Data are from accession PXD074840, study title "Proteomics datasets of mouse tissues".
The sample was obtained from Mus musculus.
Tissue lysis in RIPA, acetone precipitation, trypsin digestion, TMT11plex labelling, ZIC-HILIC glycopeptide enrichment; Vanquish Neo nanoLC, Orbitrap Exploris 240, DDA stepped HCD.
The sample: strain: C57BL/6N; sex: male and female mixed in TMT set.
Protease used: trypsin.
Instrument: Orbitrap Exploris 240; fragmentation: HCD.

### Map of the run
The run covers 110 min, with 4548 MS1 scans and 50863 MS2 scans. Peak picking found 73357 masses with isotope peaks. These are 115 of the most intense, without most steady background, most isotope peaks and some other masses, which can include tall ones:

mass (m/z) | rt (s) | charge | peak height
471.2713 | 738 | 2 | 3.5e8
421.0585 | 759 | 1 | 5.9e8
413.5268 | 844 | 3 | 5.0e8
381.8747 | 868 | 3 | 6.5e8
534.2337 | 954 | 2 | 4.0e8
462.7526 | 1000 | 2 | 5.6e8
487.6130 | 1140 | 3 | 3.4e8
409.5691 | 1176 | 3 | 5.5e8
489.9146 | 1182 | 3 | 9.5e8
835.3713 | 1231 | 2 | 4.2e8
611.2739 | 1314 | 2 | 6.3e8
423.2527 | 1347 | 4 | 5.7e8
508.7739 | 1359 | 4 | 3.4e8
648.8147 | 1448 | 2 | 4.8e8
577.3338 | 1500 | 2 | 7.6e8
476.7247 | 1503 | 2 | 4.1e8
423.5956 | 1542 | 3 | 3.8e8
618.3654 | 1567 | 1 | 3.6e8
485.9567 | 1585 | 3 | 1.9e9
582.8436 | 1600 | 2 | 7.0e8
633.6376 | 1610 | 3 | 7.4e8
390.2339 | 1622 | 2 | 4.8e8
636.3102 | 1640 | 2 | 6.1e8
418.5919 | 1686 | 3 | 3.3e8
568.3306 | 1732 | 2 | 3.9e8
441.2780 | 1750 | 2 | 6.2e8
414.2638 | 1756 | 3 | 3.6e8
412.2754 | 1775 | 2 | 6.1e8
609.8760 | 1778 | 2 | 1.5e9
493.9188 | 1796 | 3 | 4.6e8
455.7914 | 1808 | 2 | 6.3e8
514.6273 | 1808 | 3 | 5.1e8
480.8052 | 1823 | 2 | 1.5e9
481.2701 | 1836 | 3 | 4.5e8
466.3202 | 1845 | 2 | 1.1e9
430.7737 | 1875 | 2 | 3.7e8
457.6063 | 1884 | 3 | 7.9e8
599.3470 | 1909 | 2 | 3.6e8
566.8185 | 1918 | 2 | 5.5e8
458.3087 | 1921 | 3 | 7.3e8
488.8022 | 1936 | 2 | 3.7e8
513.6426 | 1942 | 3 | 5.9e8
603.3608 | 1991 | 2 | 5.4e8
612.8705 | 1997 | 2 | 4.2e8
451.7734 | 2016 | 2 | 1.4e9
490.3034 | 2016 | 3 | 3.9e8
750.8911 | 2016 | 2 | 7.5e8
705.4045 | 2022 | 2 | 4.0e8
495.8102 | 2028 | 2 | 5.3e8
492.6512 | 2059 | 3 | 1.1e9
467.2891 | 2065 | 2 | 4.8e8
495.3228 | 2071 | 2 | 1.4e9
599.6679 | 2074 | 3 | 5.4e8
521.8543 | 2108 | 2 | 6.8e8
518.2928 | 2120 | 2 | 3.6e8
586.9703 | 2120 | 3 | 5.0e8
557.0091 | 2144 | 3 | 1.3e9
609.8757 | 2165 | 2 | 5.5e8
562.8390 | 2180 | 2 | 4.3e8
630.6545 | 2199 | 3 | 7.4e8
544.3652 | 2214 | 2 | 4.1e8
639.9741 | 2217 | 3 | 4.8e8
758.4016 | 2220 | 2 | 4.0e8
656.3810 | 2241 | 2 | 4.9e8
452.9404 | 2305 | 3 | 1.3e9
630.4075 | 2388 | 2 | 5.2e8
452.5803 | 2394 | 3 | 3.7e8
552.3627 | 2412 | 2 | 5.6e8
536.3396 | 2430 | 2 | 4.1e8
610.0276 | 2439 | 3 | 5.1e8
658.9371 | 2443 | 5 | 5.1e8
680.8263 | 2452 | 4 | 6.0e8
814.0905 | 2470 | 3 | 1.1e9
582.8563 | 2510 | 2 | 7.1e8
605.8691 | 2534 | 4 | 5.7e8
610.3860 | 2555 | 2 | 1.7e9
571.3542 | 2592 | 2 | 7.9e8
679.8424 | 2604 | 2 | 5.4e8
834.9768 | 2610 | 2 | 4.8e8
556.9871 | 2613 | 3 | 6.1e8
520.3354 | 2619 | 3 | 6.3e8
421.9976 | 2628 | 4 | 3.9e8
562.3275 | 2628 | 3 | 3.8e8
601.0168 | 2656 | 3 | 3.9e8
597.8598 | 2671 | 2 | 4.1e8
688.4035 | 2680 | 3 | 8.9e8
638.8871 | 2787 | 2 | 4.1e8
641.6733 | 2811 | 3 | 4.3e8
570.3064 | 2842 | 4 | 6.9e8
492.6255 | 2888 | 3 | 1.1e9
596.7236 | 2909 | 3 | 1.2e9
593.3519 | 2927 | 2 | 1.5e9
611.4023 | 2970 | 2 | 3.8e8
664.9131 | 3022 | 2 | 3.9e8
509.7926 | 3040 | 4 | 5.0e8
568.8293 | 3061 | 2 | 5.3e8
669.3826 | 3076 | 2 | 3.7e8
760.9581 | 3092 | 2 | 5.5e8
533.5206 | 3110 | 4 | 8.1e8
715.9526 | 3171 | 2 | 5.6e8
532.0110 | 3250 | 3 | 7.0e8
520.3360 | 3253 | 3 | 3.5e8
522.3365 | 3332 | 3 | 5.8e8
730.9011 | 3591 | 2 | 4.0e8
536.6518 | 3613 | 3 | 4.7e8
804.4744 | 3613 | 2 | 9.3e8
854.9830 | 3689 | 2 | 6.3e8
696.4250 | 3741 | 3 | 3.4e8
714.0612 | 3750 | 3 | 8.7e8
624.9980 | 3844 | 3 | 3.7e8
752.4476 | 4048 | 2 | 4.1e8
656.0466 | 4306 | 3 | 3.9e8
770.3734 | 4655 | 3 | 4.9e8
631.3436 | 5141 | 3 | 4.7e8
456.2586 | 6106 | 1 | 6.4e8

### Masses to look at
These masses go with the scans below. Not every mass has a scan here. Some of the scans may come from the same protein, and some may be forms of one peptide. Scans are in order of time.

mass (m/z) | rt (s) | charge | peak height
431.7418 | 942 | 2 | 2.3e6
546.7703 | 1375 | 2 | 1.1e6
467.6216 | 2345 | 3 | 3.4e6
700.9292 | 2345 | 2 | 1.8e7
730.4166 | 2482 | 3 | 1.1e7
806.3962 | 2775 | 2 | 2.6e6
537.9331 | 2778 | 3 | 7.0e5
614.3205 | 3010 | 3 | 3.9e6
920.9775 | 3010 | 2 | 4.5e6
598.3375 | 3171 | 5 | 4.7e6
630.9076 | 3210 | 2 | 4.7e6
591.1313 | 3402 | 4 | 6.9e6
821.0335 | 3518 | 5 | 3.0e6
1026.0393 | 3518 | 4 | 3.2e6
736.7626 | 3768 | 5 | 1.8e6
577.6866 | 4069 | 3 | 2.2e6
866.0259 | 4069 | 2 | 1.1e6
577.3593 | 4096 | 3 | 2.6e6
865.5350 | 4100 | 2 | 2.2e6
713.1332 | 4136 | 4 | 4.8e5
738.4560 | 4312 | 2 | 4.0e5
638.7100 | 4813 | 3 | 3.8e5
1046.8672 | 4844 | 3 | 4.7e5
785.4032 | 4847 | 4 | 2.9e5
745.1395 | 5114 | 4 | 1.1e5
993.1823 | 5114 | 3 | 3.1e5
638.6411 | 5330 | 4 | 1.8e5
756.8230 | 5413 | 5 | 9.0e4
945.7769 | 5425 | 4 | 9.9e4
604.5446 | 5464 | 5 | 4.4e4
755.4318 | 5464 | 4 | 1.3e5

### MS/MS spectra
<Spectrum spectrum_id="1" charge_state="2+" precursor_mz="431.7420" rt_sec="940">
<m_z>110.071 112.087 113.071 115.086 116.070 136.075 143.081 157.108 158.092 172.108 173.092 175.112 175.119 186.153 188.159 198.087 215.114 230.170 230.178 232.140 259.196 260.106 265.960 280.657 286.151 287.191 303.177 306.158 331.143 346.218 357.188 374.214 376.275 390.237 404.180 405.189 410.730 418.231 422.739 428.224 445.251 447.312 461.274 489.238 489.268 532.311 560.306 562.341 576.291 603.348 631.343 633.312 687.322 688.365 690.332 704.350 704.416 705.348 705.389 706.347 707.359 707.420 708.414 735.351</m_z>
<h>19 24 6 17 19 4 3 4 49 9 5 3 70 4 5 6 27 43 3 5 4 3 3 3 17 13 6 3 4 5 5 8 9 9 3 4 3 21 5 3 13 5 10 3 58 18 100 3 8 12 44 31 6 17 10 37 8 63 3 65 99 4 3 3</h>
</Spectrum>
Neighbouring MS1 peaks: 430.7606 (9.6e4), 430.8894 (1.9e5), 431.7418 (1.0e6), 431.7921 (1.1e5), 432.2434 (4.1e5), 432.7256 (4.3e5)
Candidate: [TMT6plex]-GMAAAGR
Reliability: very high
Peaks accounted for: imm(R-NH3) (112.087), int(AA-CO) (115.086), int(AA) (143.081), y1-H2O (157.108), y1-NH3 (158.092), y1 (175.119), y2-NH3 (215.114), tag ion (230.170), y2 (232.140), a1 (259.196), y3-NH3 (286.151), b1 (287.191), y3 (303.177), y4-NH3 (357.188), y4 (374.214), a2 (390.237), b2 (418.231), prec-H2O++ (422.739), y5-NH3 (428.224), y5 (445.251), a3 (461.274), b3 (489.268), a4 (532.311), b4 (560.306), y6 (576.291), a5 (603.348), b5 (631.343), b6 (688.365)

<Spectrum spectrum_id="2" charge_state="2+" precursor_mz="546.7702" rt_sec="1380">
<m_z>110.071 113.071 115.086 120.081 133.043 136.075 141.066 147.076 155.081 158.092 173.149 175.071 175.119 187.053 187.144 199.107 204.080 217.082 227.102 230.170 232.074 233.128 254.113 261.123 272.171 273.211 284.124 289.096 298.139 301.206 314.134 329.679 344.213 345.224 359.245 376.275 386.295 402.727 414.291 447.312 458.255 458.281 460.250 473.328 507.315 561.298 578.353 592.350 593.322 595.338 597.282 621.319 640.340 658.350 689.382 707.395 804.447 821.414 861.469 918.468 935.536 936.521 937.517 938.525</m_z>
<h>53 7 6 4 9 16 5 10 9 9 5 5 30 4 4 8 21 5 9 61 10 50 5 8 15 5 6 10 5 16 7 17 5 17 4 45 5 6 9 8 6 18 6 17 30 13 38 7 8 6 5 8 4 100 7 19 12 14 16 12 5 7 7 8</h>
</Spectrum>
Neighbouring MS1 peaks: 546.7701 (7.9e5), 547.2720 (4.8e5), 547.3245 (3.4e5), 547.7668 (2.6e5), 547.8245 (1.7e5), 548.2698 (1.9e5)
Candidate: unidentified

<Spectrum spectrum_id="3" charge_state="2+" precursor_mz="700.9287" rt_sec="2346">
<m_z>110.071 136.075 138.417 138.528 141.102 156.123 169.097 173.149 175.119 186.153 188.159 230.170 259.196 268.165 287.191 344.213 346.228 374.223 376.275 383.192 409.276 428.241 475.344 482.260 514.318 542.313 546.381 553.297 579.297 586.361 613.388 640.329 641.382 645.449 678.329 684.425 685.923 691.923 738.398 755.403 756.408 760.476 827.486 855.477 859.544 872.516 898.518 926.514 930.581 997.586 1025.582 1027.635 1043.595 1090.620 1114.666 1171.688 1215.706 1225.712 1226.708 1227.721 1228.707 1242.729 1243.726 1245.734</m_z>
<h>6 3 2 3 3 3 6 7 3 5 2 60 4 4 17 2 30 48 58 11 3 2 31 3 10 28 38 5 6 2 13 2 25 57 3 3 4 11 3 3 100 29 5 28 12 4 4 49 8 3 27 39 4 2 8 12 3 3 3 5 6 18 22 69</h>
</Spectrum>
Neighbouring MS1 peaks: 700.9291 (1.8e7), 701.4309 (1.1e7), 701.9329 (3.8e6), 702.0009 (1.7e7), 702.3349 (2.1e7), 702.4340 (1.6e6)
Candidate: [TMT6plex]-GSPAVDVAVK[TMT6plex]
Reliability: very high
Peaks accounted for: int(PA-CO) (141.102), int(PA) (169.097), tag ion (230.170), a1 (259.196), int(PAV) (268.165), b1 (287.191), a2 (346.228), b2 (374.223), y1 (376.275), int(PAVD) (383.192), y2 (475.344), int(PAVDV) (482.260), y8++ (514.318), b4 (542.313), y3 (546.381), int(PAVDVA) (553.297), a5 (613.388), b5 (641.382), y4 (645.449), prec-H2O++ (691.923), b6-H2O (738.398), b6 (756.408), y5 (760.476), a7 (827.486), b7 (855.477), y6 (859.544), a8 (898.518), b8 (926.514), y7 (930.581), a9 (997.586), b9 (1025.582), y8 (1027.635), y9 (1114.666)

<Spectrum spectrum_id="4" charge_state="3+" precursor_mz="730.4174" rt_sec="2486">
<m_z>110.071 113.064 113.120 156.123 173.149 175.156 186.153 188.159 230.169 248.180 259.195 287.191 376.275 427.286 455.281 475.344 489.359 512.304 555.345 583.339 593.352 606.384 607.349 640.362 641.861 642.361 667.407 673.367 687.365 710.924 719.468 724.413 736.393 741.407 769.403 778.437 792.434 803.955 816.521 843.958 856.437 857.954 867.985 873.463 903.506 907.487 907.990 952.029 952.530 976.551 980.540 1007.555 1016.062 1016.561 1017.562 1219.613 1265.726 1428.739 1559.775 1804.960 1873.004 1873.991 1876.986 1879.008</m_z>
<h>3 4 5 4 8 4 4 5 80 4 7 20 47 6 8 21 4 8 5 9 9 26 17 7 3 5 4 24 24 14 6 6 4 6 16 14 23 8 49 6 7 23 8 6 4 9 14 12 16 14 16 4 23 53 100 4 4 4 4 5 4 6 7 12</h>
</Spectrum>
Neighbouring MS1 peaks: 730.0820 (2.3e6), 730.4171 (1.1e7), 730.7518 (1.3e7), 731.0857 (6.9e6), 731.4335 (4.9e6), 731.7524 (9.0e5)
Candidate: [TMT6plex]-GPAGAGESK[TMT6plex]C[Carbamidomethyl]PLMVK[TMT6plex]
Reliability: very high
Peaks accounted for: tag ion (230.169), a1 (259.195), b1 (287.191), y1 (376.275), a3 (427.286), b3 (455.281), y2 (475.344), b4 (512.304), a5 (555.345), b5 (583.339), y3 (606.384), b9++ (607.349), b6 (640.362), y7++ (667.407), b10++ (687.365), y8++ (710.924), y4 (719.468), prec-H2O+++ (724.413), a7 (741.407), b7 (769.403), b12++ (792.434), y10++ (803.955), y5 (816.521), b8 (856.437), b13++ (857.954), y12++ (867.985), y13++ (903.506), b14++ (907.487), b14++ 13C (907.990), y14++ (952.029), y14++ 13C (952.530), y6 (976.551)

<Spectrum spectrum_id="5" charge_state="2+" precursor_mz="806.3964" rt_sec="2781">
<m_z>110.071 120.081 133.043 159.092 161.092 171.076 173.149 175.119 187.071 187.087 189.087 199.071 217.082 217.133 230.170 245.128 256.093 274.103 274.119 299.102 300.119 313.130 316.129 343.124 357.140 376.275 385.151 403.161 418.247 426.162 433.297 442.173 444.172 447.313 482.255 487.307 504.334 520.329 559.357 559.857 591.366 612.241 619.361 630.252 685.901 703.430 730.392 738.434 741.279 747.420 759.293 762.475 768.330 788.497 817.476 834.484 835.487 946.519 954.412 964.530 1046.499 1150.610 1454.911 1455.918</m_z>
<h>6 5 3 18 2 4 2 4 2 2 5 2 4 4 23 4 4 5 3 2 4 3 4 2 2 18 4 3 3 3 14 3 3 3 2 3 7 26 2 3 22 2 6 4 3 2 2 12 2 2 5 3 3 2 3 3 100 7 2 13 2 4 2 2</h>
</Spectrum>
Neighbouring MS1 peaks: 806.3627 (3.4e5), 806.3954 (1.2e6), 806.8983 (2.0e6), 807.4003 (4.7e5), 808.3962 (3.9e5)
Candidate: TSEGSWEPFASGK[TMT6plex]
Reliability: very high
Peaks accounted for: imm(F) (120.081), imm(W) (159.092), a2 (161.092), b2-H2O (171.076), int(EG) (187.071), b2 (189.087), int(SE-H2O) (199.071), int(SE) (217.082), int(PF-CO) (217.133), tag ion (230.170), int(PF) (245.128), int(SEG-H2O) (256.093), int(SEG) (274.103), int(SW) (274.119), b3-H2O (300.119), int(WE) (316.129), b4-H2O (357.140), y1 (376.275), int(SWE-H2O) (385.151), int(SWE) (403.161), y6++ (418.247), y2 (433.297), b5-H2O (444.172), y3 (520.329), y4 (591.366), b6-H2O (630.252), y5 (738.434), b7-H2O (759.293), y6-H2O (817.476), y6 (835.487), y7-H2O (946.519), y7 (964.530), y8 (1150.610)

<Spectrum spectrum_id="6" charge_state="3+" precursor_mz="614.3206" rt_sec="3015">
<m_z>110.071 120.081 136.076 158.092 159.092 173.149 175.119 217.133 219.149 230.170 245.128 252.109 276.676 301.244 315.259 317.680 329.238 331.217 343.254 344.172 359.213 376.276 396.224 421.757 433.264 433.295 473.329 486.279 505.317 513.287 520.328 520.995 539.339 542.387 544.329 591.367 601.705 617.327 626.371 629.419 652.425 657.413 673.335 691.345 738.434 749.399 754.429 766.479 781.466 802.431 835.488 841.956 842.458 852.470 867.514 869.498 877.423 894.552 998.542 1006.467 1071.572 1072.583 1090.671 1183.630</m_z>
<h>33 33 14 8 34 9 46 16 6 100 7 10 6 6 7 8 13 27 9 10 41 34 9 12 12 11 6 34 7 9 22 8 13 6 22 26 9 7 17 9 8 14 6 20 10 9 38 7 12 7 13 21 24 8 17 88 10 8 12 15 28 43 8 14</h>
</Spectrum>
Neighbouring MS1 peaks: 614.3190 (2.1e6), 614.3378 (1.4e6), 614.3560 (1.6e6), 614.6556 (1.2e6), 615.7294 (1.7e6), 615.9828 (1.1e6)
Compared with scan 5, the neutral mass is about 229.16 Da heavier. The peaks in common include scan 5's y1, y2, y3, y4, y5 and y6.
Candidate: [TMT6plex]-TSEGSWEPFASGK[TMT6plex]
Reliability: very high
Peaks accounted for: imm(F) (120.081), imm(W) (159.092), tag ion (230.170), b1 (331.217), y1 (376.276), y2 (433.295), y3 (520.328), y4 (591.367), b5-H2O (673.335), b5 (691.345), y5 (738.434), y6 (835.488), b6 (877.423), b7 (1006.467)
Probably co-isolated: [TMT6plex]-EPGLQIWR [z=2] - y1 (175.119), b3 (513.287), b4 (626.371), b5 (754.429), b6 (867.514), y7 (869.498)

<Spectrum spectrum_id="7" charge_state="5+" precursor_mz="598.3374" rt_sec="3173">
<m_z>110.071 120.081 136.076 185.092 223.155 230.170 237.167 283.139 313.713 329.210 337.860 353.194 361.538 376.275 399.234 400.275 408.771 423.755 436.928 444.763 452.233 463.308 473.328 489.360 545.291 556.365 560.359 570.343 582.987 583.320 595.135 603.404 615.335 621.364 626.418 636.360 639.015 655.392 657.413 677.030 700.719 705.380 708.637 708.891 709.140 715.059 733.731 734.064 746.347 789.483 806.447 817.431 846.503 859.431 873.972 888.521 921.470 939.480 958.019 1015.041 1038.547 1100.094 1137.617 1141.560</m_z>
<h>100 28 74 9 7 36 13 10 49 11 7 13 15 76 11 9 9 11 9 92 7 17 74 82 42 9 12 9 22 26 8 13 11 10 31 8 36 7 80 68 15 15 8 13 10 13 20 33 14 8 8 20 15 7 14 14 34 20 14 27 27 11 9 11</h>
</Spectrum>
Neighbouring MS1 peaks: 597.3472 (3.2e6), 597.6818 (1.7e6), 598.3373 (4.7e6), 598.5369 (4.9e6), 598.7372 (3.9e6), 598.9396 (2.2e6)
Candidate: [TMT6plex]-K[TMT6plex]GEDPFRTEDLPANLGYHLK[TMT6plex]
Reliability: very high
Peaks accounted for: imm(H) (110.071), imm(F) (120.081), imm(Y) (136.076), tag ion (230.170), int(PAN) (283.139), y3++ (313.713), y1 (376.275), y5++ (423.755), b4++ (444.763), y2 (489.360), b10+++ (545.291), b11+++ (582.987), b11+++ 13C (583.320), b12+++ (615.335), y9++ (621.364), y3 (626.418), b7-NH3++ (636.360), b13+++ (639.015), b14+++ (677.030), y16+++ (700.719), b16+++ (733.731), b16+++ 13C (734.064), int(PFRTED) (746.347), y4 (789.483), b10++ (817.431), y5 (846.503), b11++ (873.972), b4 (888.521), b13++ (958.019), b14++ (1015.041), b16++ (1100.094)
Probably co-isolated: [TMT6plex]-IM[Oxidation]NTFSVVPSPK[TMT6plex] [z=3] - y2 (473.328), y3 (560.359), y4 (657.413), b4 (705.380), b6 (939.480), b7 (1038.547), b8 (1137.617)

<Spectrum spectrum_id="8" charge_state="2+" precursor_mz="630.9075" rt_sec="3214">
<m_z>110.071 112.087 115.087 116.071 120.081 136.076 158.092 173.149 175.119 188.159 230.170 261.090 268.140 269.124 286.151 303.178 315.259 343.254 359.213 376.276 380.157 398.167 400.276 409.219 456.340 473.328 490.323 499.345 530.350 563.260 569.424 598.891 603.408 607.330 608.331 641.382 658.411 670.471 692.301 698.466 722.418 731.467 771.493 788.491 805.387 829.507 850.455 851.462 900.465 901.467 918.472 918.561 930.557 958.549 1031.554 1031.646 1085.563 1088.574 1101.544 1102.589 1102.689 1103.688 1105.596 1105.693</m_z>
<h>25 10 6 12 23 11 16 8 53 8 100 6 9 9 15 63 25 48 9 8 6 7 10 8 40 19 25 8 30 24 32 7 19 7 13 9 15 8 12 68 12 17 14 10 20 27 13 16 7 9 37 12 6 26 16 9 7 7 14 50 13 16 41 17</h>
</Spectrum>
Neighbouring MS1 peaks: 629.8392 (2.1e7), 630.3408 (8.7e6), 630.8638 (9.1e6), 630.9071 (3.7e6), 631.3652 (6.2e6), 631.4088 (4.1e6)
Candidate: [TMT6plex]-LFLQGPK[TMT6plex]
Reliability: very high
Peaks accounted for: imm(F) (120.081), tag ion (230.170), a1 (315.259), b1 (343.254), y1 (376.276), y2 (473.328), b2 (490.323), y3 (530.350), b3 (603.408), y4-NH3 (641.382), y4 (658.411), b4 (731.467), y5 (771.493), b5 (788.491), y6 (918.561)
Probably co-isolated: [TMT6plex]-LLIEMEQR [z=2] - y1 (175.119), y2 (303.178), b2 (456.340), y4 (563.260), b3 (569.424), y5 (692.301), b4 (698.466), y6 (805.387), b5 (829.507), y7 (918.472), b6 (958.549)

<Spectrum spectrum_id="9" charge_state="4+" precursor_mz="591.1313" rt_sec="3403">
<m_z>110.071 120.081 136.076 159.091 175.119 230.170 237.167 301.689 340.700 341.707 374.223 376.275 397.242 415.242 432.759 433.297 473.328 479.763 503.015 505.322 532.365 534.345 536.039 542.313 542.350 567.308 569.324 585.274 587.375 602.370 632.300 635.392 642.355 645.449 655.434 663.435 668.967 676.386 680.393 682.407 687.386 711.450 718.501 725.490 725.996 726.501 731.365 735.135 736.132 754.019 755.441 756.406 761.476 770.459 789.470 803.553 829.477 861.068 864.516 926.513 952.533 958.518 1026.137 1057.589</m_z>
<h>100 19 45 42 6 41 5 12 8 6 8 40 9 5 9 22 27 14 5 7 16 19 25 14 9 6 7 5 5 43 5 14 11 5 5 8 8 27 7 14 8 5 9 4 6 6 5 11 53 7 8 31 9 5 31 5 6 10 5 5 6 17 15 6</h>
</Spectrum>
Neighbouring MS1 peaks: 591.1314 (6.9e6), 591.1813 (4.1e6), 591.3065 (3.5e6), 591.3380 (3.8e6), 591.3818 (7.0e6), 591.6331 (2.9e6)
Against scan 3, this peptide measures about 960.65 Da heavier. Recurring here: that scan's b2, b4, b6, b8 and y1.
Candidate: [TMT6plex]-GSPAVDVAVK[TMT6plex]VFK[TMT6plex]K[TMT6plex]
Reliability: very high
Peaks accounted for: imm(F) (120.081), tag ion (230.170), b2 (374.223), y1 (376.275), y7+++ (503.015), y8+++ (536.039), b4 (542.313), y12+++ (663.435), y5++ (668.967), y6++ (718.501), y7++ (754.019), b6 (756.406), y8++ (803.553), y9++ (861.068), b8 (926.513)
Probably co-isolated: [TMT6plex]-EIFGLYGQTTGK[TMT6plex] [z=3] - y2 (433.297), y3 (534.345), y4 (635.392), b4 (676.386), b5 (789.470), b6 (952.533)

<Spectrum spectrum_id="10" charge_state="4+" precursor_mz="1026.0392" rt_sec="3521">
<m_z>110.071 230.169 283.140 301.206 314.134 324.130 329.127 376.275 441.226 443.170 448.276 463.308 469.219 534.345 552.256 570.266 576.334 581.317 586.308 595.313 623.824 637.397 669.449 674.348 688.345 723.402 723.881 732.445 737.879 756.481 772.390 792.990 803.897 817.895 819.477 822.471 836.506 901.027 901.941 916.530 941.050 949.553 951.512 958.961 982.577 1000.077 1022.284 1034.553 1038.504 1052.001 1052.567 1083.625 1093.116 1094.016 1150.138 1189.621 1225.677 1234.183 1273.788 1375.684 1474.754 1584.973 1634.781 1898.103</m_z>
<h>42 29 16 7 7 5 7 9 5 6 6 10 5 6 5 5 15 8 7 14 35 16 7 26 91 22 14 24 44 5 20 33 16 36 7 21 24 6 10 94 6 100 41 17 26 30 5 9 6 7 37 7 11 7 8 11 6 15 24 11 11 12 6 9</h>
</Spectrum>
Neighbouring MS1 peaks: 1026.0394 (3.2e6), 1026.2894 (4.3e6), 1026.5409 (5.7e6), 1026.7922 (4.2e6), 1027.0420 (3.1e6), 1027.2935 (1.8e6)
Candidate: [TMT6plex]-AFQFVETHGEVC[Carbamidomethyl]PANWTPESPTIK[TMT6plex]PSPTASK[TMT6plex]
Reliability: very high
Peaks accounted for: imm(H) (110.071), tag ion (230.169), int(PAN) (283.140), b1 (301.206), int(PES) (314.134), int(HGE) (324.130), int(C[Carbamidomethyl]PA) (329.127), y1 (376.275), int(C[Carbamidomethyl]PAN) (443.170), b2 (448.276), y2 (463.308), int(PANW) (469.219), y3 (534.345), int(PANWT) (570.266), b3 (576.334), b8-H2O++ (586.308), b8++ (595.313), b9++ (623.824), y8++ (637.397), int(PTIK[TMT6plex]) (669.449), b10++ (688.345), b4 (723.402), y5 (732.445), b11++ (737.879), y11++ (792.990), b12++ (817.895), y6 (819.477), b5 (822.471), y12++ (836.506), y13++ (901.027), b14++ (901.941), y7 (916.530), y14++ (949.553), b6 (951.512), b15++ (958.961), y15++ (1000.077), b7-H2O (1034.553), b16++ (1052.001), b7 (1052.567), y16++ (1093.116), b17-NH3++ (1094.016), y17++ (1150.138), b8 (1189.621), y19-NH3++ (1225.677), y19++ (1234.183), y8 (1273.788), b10 (1375.684), b11 (1474.754), y11 (1584.973), b12 (1634.781), y14 (1898.103)

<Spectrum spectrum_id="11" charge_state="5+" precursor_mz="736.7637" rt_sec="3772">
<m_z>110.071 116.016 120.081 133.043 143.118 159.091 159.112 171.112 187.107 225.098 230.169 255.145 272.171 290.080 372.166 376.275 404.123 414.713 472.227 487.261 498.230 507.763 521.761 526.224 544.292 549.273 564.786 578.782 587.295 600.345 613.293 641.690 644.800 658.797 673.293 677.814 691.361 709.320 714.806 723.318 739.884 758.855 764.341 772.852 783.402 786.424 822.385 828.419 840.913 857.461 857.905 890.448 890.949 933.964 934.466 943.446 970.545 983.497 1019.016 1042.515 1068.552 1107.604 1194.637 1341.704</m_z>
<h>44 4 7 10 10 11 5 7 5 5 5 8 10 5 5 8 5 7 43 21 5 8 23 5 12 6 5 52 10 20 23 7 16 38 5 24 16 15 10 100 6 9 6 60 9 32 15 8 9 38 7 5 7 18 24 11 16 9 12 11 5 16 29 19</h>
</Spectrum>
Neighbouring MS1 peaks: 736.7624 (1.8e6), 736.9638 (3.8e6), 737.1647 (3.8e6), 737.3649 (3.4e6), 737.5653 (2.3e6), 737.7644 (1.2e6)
Candidate: [TMT6plex]-ANEFHDVNC[Carbamidomethyl]EVVAVSVDSHFSHLAWINTPR
Reliability: very high
Peaks accounted for: imm(H) (110.071), imm(F) (120.081), imm(C(cam)) (133.043), int(VA-CO) (143.118), imm(W) (159.091), int(VS-CO) (159.112), int(VA) (171.112), int(VS) (187.107), int(SH) (225.098), tag ion (230.169), y2-NH3 (255.145), y2 (272.171), int(C[Carbamidomethyl]E) (290.080), int(SHF) (372.166), int(NC[Carbamidomethyl]E) (404.123), b5++ (414.713), b6++ (472.227), y4 (487.261), b7++ (521.761), b3 (544.292), b8++ (578.782), y5 (600.345), b9++ (658.797), b4 (691.361), b10-NH3++ (714.806), b10++ (723.318), y12++ (739.884), b11-NH3++ (764.341), b11++ (772.852), y13++ (783.402), y6 (786.424), b12++ (822.385), b5 (828.419), y14++ (840.913), y7 (857.461), b13++ (857.905), y15++ (890.448), y15++ 13C (890.949), y16++ (933.964), y16++ 13C (934.466), b6 (943.446), y8 (970.545), y17++ (983.497), y18++ (1019.016), b7 (1042.515), y19++ (1068.552), y9 (1107.604), y10 (1194.637), y11 (1341.704)

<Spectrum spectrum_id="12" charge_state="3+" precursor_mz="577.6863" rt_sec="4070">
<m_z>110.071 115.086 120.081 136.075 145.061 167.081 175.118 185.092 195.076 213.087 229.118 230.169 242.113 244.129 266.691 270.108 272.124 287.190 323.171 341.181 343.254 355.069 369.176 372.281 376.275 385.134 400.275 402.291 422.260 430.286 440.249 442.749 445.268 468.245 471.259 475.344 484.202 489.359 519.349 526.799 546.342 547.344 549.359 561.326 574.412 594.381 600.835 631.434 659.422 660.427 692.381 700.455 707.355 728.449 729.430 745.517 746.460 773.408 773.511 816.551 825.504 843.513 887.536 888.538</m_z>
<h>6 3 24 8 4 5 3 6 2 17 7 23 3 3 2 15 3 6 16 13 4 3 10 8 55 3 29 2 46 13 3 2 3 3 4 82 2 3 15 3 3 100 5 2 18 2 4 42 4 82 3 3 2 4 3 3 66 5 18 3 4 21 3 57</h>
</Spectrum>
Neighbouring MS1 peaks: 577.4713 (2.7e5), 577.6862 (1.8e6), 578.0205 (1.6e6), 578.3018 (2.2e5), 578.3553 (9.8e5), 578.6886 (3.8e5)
Candidate: [TMT6plex]-GLFIIDPN[Deamidated]GVVK[TMT6plex]
Reliability: very high
Peaks accounted for: imm(F) (120.081), int(DP-CO) (185.092), int(DP) (213.087), int(ID) (229.118), tag ion (230.169), int(PN[Deamidated]G) (270.108), int(N[Deamidated]GV) (272.124), b1 (287.190), int(PN[Deamidated]GV) (369.176), a2 (372.281), y1 (376.275), int(DPN[Deamidated]G) (385.134), b2 (400.275), y6++ (422.260), int(PN[Deamidated]GVV) (468.245), y7-NH3++ (471.259), y2 (475.344), a3 (519.349), b3 (547.344), y3 (574.412), y4 (631.434), b4 (660.427), y5-NH3 (729.430), a5 (745.517), y5 (746.460), b5 (773.511), y6 (843.513), b6 (888.538)

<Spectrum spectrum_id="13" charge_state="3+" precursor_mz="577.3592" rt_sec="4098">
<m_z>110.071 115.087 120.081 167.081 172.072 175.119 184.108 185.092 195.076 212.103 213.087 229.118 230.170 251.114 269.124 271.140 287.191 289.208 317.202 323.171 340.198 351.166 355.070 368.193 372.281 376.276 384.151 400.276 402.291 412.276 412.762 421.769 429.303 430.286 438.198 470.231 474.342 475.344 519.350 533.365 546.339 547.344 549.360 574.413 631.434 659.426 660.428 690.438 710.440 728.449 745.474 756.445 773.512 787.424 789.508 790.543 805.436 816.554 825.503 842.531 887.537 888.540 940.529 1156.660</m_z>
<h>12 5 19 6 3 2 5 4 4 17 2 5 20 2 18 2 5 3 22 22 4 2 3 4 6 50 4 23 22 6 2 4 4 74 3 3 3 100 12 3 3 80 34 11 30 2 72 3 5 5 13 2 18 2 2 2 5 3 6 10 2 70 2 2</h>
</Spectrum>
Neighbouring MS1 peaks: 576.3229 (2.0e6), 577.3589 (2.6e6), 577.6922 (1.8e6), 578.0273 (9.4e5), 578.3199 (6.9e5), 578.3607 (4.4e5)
Against scan 12, the neutral mass is about 0.98 Da lighter. Shared peaks include that scan's b3, b4, b5, b6, y1, y2, y3 and y4. Shifted by that mass, divided by the ion's charge: scan 12's y5 to 745.474, y6 to 842.531, y6++ to 421.769.
Candidate: [TMT6plex]-GLFIIDPNGVVK[TMT6plex]
Reliability: very high
Peaks accounted for: imm(F) (120.081), int(NG) (172.072), int(PN-CO) (184.108), int(DP-CO) (185.092), int(PN) (212.103), int(DP) (213.087), int(ID) (229.118), tag ion (230.170), int(PNG) (269.124), int(NGV) (271.140), b1 (287.191), int(PNGV) (368.193), a2 (372.281), y1 (376.276), int(DPNG) (384.151), b2 (400.276), y6++ (421.769), y2 (475.344), a3 (519.350), b3 (547.344), y3 (574.413), y4 (631.434), b4 (660.428), y5-NH3 (728.449), y5 (745.474), b5 (773.512), y6-NH3 (825.503), y6 (842.531), b6 (888.540), y7-NH3 (940.529), b9 (1156.660)

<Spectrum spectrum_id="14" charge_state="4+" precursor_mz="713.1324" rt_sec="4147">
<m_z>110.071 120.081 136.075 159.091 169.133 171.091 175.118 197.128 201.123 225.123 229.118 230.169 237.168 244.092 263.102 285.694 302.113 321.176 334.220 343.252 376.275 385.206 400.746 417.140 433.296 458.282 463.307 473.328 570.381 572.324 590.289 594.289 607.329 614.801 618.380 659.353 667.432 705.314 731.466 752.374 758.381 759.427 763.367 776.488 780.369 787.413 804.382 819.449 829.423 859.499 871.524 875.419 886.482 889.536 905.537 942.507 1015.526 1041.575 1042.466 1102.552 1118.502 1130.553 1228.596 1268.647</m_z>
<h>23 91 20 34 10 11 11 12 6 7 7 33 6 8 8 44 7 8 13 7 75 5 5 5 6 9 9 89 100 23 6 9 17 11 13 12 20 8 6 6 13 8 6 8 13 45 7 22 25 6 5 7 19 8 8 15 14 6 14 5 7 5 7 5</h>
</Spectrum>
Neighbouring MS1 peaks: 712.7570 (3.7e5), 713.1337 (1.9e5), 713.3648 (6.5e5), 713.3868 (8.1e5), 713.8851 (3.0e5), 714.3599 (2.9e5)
Candidate: [TMT6plex]-NIDGEALVGNESFYPVFTPPPK[TMT6plex]
Reliability: very high
Peaks accounted for: imm(F) (120.081), imm(Y) (136.075), int(PV-CO) (169.133), int(PV) (197.128), int(ID-CO) (201.123), int(ID) (229.118), tag ion (230.169), y2++ (237.168), int(NE) (244.092), y3++ (285.694), y4++ (334.220), y1 (376.275), y6++ (458.282), y2 (473.328), y3 (570.381), b3 (572.324), y4 (667.432), b5 (758.381), y12++ (819.449), b6 (829.423), b7 (942.507), b8 (1041.575)

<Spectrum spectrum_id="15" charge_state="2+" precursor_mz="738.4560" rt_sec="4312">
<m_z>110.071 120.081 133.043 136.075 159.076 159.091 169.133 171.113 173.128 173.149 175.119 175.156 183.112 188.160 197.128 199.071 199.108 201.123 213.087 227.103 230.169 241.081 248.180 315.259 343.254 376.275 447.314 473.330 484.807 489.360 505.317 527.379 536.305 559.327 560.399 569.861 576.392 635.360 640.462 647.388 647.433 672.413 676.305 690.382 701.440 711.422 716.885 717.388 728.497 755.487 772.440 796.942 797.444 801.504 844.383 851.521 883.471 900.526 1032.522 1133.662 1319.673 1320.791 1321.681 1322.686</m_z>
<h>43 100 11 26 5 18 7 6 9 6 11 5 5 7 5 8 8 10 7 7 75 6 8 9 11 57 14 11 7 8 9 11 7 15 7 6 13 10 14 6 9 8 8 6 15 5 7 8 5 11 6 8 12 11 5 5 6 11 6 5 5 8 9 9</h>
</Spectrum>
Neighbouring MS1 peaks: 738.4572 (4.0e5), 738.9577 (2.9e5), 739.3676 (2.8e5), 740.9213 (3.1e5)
Candidate: [TMT6plex]-ITDILDSIK[TMT6plex]
Reliability: very high
Peaks accounted for: tag ion (230.169), a1 (315.259), b1 (343.254), y1 (376.275), y2 (489.360), b3 (559.327), y3 (576.392), b4 (672.413), b6 (900.526), y8 (1133.662)

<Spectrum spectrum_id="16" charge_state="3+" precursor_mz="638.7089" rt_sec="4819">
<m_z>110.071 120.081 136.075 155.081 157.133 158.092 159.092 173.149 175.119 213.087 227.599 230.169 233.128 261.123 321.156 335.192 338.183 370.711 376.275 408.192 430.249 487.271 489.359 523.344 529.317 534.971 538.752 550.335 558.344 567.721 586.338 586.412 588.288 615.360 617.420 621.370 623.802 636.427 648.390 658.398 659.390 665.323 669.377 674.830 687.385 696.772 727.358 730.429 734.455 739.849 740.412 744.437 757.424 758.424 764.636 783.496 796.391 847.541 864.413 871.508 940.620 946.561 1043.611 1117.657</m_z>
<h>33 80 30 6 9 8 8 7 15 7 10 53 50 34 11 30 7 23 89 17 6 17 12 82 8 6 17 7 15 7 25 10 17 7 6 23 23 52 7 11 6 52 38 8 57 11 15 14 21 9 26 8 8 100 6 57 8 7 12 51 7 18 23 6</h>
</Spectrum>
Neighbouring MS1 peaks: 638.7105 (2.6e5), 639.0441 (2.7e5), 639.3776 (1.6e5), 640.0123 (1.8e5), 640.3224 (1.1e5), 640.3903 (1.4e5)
Candidate: [TMT6plex]-AEGVTALPYFLFK[TMT6plex]
Reliability: very high
Peaks accounted for: imm(F) (120.081), imm(Y) (136.075), tag ion (230.169), int(PY-CO) (233.128), int(PY) (261.123), y1 (376.275), int(PYF) (408.192), b2 (430.249), b3 (487.271), y2 (523.344), a4 (558.344), b4 (586.338), y3 (636.427), a5 (659.390), b5-H2O (669.377), b5 (687.385), a6 (730.429), b6-H2O (740.412), b6 (758.424), y4 (783.496), b7 (871.508), y5 (946.561), y6 (1043.611)

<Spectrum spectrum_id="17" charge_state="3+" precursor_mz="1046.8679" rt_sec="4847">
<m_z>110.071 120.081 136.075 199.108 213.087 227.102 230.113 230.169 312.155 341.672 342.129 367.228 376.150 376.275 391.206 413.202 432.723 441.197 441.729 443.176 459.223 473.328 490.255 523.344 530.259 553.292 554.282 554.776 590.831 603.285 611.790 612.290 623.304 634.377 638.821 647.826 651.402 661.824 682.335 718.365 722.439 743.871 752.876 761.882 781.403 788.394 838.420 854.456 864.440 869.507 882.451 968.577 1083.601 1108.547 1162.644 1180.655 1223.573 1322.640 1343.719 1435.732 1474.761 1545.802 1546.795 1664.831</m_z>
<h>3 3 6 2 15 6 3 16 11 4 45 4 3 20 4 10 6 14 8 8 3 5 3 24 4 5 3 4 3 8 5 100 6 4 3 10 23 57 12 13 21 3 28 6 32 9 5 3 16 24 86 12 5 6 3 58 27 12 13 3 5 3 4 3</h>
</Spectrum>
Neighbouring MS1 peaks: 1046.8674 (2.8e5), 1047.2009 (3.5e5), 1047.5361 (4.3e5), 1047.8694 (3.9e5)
Candidate: [TMT6plex]-HGEEVTPEDVLSAAMYPDVFAQFK[TMT6plex]
Reliability: very high
Peaks accounted for: imm(H) (110.071), imm(F) (120.081), imm(Y) (136.075), int(TP) (199.108), int(PD) (213.087), int(PE) (227.102), int(SAA) (230.113), tag ion (230.169), int(PDV) (312.155), b4++ (341.672), int(PED) (342.129), b1 (367.228), int(YPD) (376.150), y1 (376.275), b5++ (391.206), b6-H2O++ (432.723), int(PEDV) (441.197), b6++ (441.729), int(TPED) (443.176), int(PDVF) (459.223), b7++ (490.255), y2 (523.344), int(PDVFA) (530.259), b3 (553.292), int(PEDVL) (554.282), b8++ (554.776), y8++ (590.831), b9-H2O++ (603.285), b9++ (612.290), y3-NH3 (634.377), y3 (651.402), b10++ (661.824), b4 (682.335), b11++ (718.365), y4 (722.439), b12-H2O++ (752.876), b12++ (761.882), b5 (781.403), b13-H2O++ (788.394), a6 (854.456), b6-H2O (864.440), y5 (869.507), b6 (882.451), y6 (968.577), y7 (1083.601), b8 (1108.547), y8-H2O (1162.644), y8 (1180.655), b9 (1223.573), b10 (1322.640), y9 (1343.719), b11 (1435.732), y10 (1474.761), y11 (1545.802), y11 13C (1546.795), b14 (1664.831)

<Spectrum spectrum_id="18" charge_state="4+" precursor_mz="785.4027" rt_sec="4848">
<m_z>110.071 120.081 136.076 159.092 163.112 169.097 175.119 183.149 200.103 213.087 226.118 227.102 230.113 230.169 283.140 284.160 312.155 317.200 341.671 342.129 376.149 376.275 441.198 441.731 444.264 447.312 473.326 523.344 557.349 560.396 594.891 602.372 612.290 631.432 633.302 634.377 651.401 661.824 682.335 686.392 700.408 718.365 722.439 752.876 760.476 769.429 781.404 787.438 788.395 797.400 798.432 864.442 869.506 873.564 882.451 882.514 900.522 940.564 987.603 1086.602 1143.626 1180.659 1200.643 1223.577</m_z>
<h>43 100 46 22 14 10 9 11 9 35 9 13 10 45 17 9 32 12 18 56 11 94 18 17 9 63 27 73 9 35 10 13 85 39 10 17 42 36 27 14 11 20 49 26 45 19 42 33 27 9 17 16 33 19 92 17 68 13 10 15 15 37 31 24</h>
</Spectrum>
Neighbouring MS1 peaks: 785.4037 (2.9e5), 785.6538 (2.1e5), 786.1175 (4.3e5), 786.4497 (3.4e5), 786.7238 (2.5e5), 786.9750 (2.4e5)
Same neutral mass as scan 17, at another charge and at about the same time. Recurring here: scan 17's b10++, b11++, y1, y2, y3, y4, y5 and y8.
Candidate: [TMT6plex]-HGEEVTPEDVLSAAMYPDVFAQFK[TMT6plex]
Reliability: very high
Peaks accounted for: imm(H) (110.071), imm(F) (120.081), imm(Y) (136.076), int(AQ) (200.103), int(PD) (213.087), int(PE) (227.102), int(SAA) (230.113), tag ion (230.169), int(PDV) (312.155), b4++ (341.671), int(PED) (342.129), int(YPD) (376.149), y1 (376.275), int(PEDV) (441.198), b6++ (441.731), y2 (523.344), b9++ (612.290), y3-NH3 (634.377), y3 (651.401), b10++ (661.824), b4 (682.335), b11++ (718.365), y4 (722.439), b12-H2O++ (752.876), b5 (781.404), b13-H2O++ (788.395), b13++ (797.400), b6-H2O (864.442), y5 (869.506), b6 (882.451), y8 (1180.659), b9 (1223.577)
Probably co-isolated: [TMT6plex]-DVLETLWGGPANLEAIAK[TMT6plex] [z=3] - b2 (444.264), y2 (447.312), b3 (557.349), y3 (560.396), y4 (631.432), b4 (686.392), y5 (760.476), b5 (787.438), y6 (873.564), b6 (900.522), y7 (987.603), b7 (1086.602), b8 (1143.626), b9 (1200.643)

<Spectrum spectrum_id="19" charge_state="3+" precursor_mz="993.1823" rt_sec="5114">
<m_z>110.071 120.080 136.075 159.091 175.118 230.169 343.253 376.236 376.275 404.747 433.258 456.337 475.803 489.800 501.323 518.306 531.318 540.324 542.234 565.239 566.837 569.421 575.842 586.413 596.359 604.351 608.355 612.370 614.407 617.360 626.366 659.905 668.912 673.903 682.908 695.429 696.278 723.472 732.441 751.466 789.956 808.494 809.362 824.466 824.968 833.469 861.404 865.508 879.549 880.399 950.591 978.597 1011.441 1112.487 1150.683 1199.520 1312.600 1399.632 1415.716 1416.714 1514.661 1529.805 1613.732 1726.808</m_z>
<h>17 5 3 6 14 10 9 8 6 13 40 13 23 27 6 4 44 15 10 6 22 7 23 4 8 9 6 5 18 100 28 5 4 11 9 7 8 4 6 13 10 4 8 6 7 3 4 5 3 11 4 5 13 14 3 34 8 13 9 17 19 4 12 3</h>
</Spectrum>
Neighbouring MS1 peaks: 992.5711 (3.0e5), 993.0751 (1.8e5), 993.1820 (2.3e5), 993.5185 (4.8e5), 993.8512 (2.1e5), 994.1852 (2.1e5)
Candidate: [TMT6plex]-LGTLHGGLTATLVDSISTMALMC[Carbamidomethyl]TER
Reliability: very high
Peaks accounted for: imm(H) (110.071), y1 (175.118), tag ion (230.169), b1 (343.253), b5++ (376.236), b6++ (404.747), b7++ (433.258), b8++ (489.800), b3 (501.323), b9-H2O++ (531.318), b9++ (540.324), y4 (565.239), b10-H2O++ (566.837), b10++ (575.842), a4 (586.413), b4 (614.407), b11-H2O++ (617.360), b11++ (626.366), b12-H2O++ (673.903), b12++ (682.908), y5 (696.278), a5 (723.472), b13++ (732.441), b5 (751.466), b14++ (789.956), b6 (808.494), y6 (809.362), b15-H2O++ (824.466), b15-H2O++ 13C (824.968), b15++ (833.469), b7 (865.508), y7 (880.399), a8 (950.591), b8 (978.597), y8 (1011.441), y9 (1112.487), b10 (1150.683), y10 (1199.520), y11 (1312.600), y12 (1399.632), y13 (1514.661), y14 (1613.732), y15 (1726.808)

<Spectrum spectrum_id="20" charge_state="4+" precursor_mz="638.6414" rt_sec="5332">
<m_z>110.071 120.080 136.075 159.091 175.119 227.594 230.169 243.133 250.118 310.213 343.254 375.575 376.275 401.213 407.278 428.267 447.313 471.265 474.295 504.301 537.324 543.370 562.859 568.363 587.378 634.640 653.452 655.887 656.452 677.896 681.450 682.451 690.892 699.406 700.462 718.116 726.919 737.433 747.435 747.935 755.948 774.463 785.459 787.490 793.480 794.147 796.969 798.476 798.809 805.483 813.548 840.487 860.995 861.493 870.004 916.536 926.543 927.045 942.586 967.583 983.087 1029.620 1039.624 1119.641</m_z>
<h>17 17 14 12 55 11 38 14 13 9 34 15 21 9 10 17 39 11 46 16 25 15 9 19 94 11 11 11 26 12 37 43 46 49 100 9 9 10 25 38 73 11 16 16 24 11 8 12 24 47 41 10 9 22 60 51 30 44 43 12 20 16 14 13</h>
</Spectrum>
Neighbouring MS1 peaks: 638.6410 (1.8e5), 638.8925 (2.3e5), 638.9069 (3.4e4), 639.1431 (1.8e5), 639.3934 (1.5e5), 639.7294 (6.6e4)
Candidate: [TMT6plex]-LMLLLEVISGERLPK[TMT6plex]PER
Reliability: very high
Peaks accounted for: y1 (175.119), tag ion (230.169), int(LE) (243.133), b1 (343.254), y7+++ (375.575), y3 (401.213), y5++ (428.267), b2 (474.295), y11+++ (504.301), y12+++ (537.324), y7++ (562.859), b3 (587.378), y9++ (655.887), b4-H2O (682.451), y10-NH3++ (690.892), y10++ (699.406), b4 (700.462), y11-NH3++ (747.435), y11-NH3++ 13C (747.935), y11++ (755.948), y12-NH3++ (796.969), y12++ (805.483), b5 (813.548), y13-H2O++ (860.995), y13-NH3++ (861.493), y13++ (870.004), y14++ (926.543), y14++ 13C (927.045), b6 (942.586), y15++ (983.087), y16++ (1039.624)
Probably co-isolated: [TMT6plex]-TVLIMELINNVAK[TMT6plex] [z=3] - y1 (376.275), y2 (447.313), b3 (543.370), b4 (656.452), y5 (774.463), b5 (787.490), b6 (916.536), b7 (1029.620)

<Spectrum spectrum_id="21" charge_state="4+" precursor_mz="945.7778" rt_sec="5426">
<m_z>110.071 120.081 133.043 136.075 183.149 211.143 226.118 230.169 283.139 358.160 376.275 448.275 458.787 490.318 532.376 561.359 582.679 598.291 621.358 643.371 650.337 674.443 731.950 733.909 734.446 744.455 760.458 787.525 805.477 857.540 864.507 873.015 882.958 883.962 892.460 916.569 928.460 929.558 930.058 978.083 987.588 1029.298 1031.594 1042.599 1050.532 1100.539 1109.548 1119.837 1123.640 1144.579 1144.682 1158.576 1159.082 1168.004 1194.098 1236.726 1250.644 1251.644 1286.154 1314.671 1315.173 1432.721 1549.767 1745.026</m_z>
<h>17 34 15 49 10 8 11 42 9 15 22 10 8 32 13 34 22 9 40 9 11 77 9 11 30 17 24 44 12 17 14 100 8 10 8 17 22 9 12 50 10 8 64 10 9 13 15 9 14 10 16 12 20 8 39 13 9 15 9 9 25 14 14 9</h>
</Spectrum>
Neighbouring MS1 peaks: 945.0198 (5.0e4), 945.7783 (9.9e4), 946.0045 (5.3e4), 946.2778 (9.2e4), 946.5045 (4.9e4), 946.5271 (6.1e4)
Candidate: [TMT6plex]-AFLLIEDLTGSC[Carbamidomethyl]FEPLPQGLLLHELPDRK[TMT6plex]
Reliability: very high
Peaks accounted for: imm(H) (110.071), imm(F) (120.081), imm(C(cam)) (133.043), int(PL-CO) (183.149), int(PL) (211.143), int(PQ) (226.118), tag ion (230.169), int(PQG) (283.139), int(IED) (358.160), y1 (376.275), b2 (448.275), y2 (532.376), b3 (561.359), b4 (674.443), y10++ (731.950), y4 (744.455), y11++ (760.458), b5 (787.525), y5 (857.540), y13-NH3++ (864.507), y13++ (873.015), b6 (916.569), y14++ (929.558), y14++ 13C (930.058), y15++ (978.083), b7 (1031.594), y16++ (1042.599), y7 (1123.640), b8 (1144.682), y8 (1236.726), y13 (1745.026)

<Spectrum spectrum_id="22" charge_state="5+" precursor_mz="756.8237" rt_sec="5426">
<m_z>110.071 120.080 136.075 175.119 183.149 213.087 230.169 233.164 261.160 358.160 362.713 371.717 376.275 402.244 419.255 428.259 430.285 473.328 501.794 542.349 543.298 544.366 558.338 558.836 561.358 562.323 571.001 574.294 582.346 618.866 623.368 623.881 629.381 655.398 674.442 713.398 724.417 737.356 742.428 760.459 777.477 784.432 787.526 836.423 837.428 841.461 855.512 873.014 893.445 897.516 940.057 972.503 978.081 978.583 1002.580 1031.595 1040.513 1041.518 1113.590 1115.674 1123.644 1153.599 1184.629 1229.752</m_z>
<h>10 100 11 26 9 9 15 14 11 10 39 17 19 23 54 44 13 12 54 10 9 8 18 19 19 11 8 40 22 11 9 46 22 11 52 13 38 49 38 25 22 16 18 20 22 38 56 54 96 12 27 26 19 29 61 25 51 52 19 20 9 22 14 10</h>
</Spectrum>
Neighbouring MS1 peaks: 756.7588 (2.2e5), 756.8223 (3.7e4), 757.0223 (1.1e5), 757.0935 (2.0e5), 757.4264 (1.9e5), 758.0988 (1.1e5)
Same neutral mass as scan 21, in a different charge state and at about the same time. Shared peaks include that scan's b4, b5, b7, y1, y7, y11++, y13++ and y15++.
Candidate: [TMT6plex]-AFLLIEDLTGSC[Carbamidomethyl]FEPLPQGLLLHELPDRK[TMT6plex]
Reliability: high
Peaks accounted for: imm(H) (110.071), imm(F) (120.080), tag ion (230.169), int(IED) (358.160), y1 (376.275), b3 (561.358), y7++ (562.323), y13+++ (582.346), y8++ (618.866), b4 (674.442), y11++ (760.459), b5 (787.526), y13++ (873.014), y15++ (978.081), y15++ 13C (978.583), b7 (1031.595), y7 (1123.644)
Probably co-isolated: [TMT6plex]-VTPQSLFILFGVYGDVQR [z=3] - y1 (175.119), y3 (402.244), b2 (430.285), y5 (574.294), b4 (655.398), y6 (737.356), b5 (742.428), y7 (836.423), b6 (855.512), y8 (893.445), b7 (1002.580), y9 (1040.513), y10 (1153.599)

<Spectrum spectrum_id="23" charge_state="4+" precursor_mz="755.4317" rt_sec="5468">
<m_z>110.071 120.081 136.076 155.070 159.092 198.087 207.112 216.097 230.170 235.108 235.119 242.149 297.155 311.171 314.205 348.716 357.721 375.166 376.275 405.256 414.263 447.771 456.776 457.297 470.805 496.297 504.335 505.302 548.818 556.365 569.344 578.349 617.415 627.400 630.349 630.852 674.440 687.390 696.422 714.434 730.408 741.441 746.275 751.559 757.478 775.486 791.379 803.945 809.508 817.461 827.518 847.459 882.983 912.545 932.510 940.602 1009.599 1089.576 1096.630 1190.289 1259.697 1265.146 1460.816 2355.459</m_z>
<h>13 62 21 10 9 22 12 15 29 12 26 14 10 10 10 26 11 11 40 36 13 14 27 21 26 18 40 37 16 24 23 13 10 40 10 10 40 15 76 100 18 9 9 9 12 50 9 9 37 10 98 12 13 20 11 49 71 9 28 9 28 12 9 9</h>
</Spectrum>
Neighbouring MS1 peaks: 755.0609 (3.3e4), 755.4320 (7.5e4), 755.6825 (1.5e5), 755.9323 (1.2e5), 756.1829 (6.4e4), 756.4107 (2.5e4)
Candidate: [TMT6plex]-VGAVASLIQSVASFSIYSPHTGIQK[TMT6plex]
Reliability: very high
Peaks accounted for: imm(H) (110.071), imm(F) (120.081), imm(Y) (136.076), int(QS-H2O) (198.087), int(SF-CO) (207.112), int(QS) (216.097), tag ion (230.170), int(SF) (235.108), int(PH) (235.119), int(IQ) (242.149), int(SLI) (314.205), y1 (376.275), y6-H2O++ (447.771), y6++ (456.776), b3 (457.297), y7-H2O++ (496.297), y2 (504.335), y7++ (505.302), y8++ (548.818), b4 (556.365), y3 (617.415), b5 (627.400), y9++ (630.349), y9++ 13C (630.852), y4 (674.440), b6-H2O (696.422), b6 (714.434), y11++ (730.408), y5-H2O (757.478), y5 (775.486), y12++ (803.945), b7-H2O (809.508), b7 (827.518), y13++ (847.459), y14++ (882.983), y6 (912.545), y15++ (932.510), b8 (940.602), y7 (1009.599), y8 (1096.630), y9 (1259.697)

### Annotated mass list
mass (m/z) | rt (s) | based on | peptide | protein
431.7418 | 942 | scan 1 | [TMT6plex]-GMAAAGR | Dab2
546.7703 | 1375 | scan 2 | unknown | -
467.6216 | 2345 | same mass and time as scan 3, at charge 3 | [TMT6plex]-GSPAVDVAVK[TMT6plex] | Ttr
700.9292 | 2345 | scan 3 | [TMT6plex]-GSPAVDVAVK[TMT6plex] | Ttr
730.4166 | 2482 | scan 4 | [TMT6plex]-GPAGAGESK[TMT6plex]C[Carbamidomethyl]PLMVK[TMT6plex] | Ttr
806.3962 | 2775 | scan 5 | TSEGSWEPFASGK[TMT6plex] | Ttr
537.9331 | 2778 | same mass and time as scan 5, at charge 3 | TSEGSWEPFASGK[TMT6plex] | Ttr
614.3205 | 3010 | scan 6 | [TMT6plex]-TSEGSWEPFASGK[TMT6plex] | Ttr
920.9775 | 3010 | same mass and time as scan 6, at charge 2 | [TMT6plex]-TSEGSWEPFASGK[TMT6plex] | Ttr
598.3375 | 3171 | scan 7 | [TMT6plex]-K[TMT6plex]GEDPFRTEDLPANLGYHLK[TMT6plex] | Ampd1
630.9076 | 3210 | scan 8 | [TMT6plex]-LFLQGPK[TMT6plex] | Pc
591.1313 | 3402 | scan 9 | [TMT6plex]-GSPAVDVAVK[TMT6plex]VFK[TMT6plex]K[TMT6plex] | Ttr
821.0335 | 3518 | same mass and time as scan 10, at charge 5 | [TMT6plex]-AFQFVETHGEVC[Carbamidomethyl]PANWTPESPTIK[TMT6plex]PSPTASK[TMT6plex] | Prdx3
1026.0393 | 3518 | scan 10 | [TMT6plex]-AFQFVETHGEVC[Carbamidomethyl]PANWTPESPTIK[TMT6plex]PSPTASK[TMT6plex] | Prdx3
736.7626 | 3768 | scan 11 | [TMT6plex]-ANEFHDVNC[Carbamidomethyl]EVVAVSVDSHFSHLAWINTPR | Prdx3
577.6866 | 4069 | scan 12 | [TMT6plex]-GLFIIDPN[Deamidated]GVVK[TMT6plex] | Prdx3
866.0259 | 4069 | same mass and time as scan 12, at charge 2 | [TMT6plex]-GLFIIDPN[Deamidated]GVVK[TMT6plex] | Prdx3
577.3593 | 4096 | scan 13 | [TMT6plex]-GLFIIDPNGVVK[TMT6plex] | Prdx3
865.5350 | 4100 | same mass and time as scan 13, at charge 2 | [TMT6plex]-GLFIIDPNGVVK[TMT6plex] | Prdx3
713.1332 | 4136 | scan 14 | [TMT6plex]-NIDGEALVGNESFYPVFTPPPK[TMT6plex] | Ampd1
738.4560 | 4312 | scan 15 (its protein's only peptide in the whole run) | [TMT6plex]-ITDILDSIK[TMT6plex] | Ca13 (rests on one peptide)
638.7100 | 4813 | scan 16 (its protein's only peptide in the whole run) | [TMT6plex]-AEGVTALPYFLFK[TMT6plex] | Atg7 (rests on one peptide)
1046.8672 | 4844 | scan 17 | [TMT6plex]-HGEEVTPEDVLSAAMYPDVFAQFK[TMT6plex] | Pc
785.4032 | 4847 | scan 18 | [TMT6plex]-HGEEVTPEDVLSAAMYPDVFAQFK[TMT6plex] | Pc
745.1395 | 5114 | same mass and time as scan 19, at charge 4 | [TMT6plex]-LGTLHGGLTATLVDSISTMALMC[Carbamidomethyl]TER | Acot13
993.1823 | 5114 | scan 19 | [TMT6plex]-LGTLHGGLTATLVDSISTMALMC[Carbamidomethyl]TER | Acot13
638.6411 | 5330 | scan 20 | [TMT6plex]-LMLLLEVISGERLPK[TMT6plex]PER | Actn4
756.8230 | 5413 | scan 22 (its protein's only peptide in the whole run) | [TMT6plex]-AFLLIEDLTGSC[Carbamidomethyl]FEPLPQGLLLHELPDRK[TMT6plex] | Fitm1 (rests on one peptide)
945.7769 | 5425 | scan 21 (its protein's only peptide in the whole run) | [TMT6plex]-AFLLIEDLTGSC[Carbamidomethyl]FEPLPQGLLLHELPDRK[TMT6plex] | Fitm1 (rests on one peptide)
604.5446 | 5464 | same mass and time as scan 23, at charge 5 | [TMT6plex]-VGAVASLIQSVASFSIYSPHTGIQK[TMT6plex] | Cpq
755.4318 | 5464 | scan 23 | [TMT6plex]-VGAVASLIQSVASFSIYSPHTGIQK[TMT6plex] | Cpq

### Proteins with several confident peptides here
- Scans 3, 4, 5, 6 and 9: 4 peptides of Transthyretin (Ttr, P07309). These scans cover residues 21-35 and 42-68 of its 147 residues.
- Scans 7 and 14: 2 peptides of AMP deaminase 1 (Ampd1, Q3V1D3). These scans cover residues 166-207 of its 745 residues.
- Scans 8, 17 and 18: 2 peptides of Pyruvate carboxylase, mitochondrial (Pc, Q05920). These scans cover residues 998-1021 and 1037-1043 of its 1178 residues.
- Scans 10, 11, 12 and 13: 3 peptides of Thioredoxin-dependent peroxide reductase, mitochondrial (Prdx3, P20108). These scans cover residues 120-149, 186-197 and 219-249 of its 257 residues.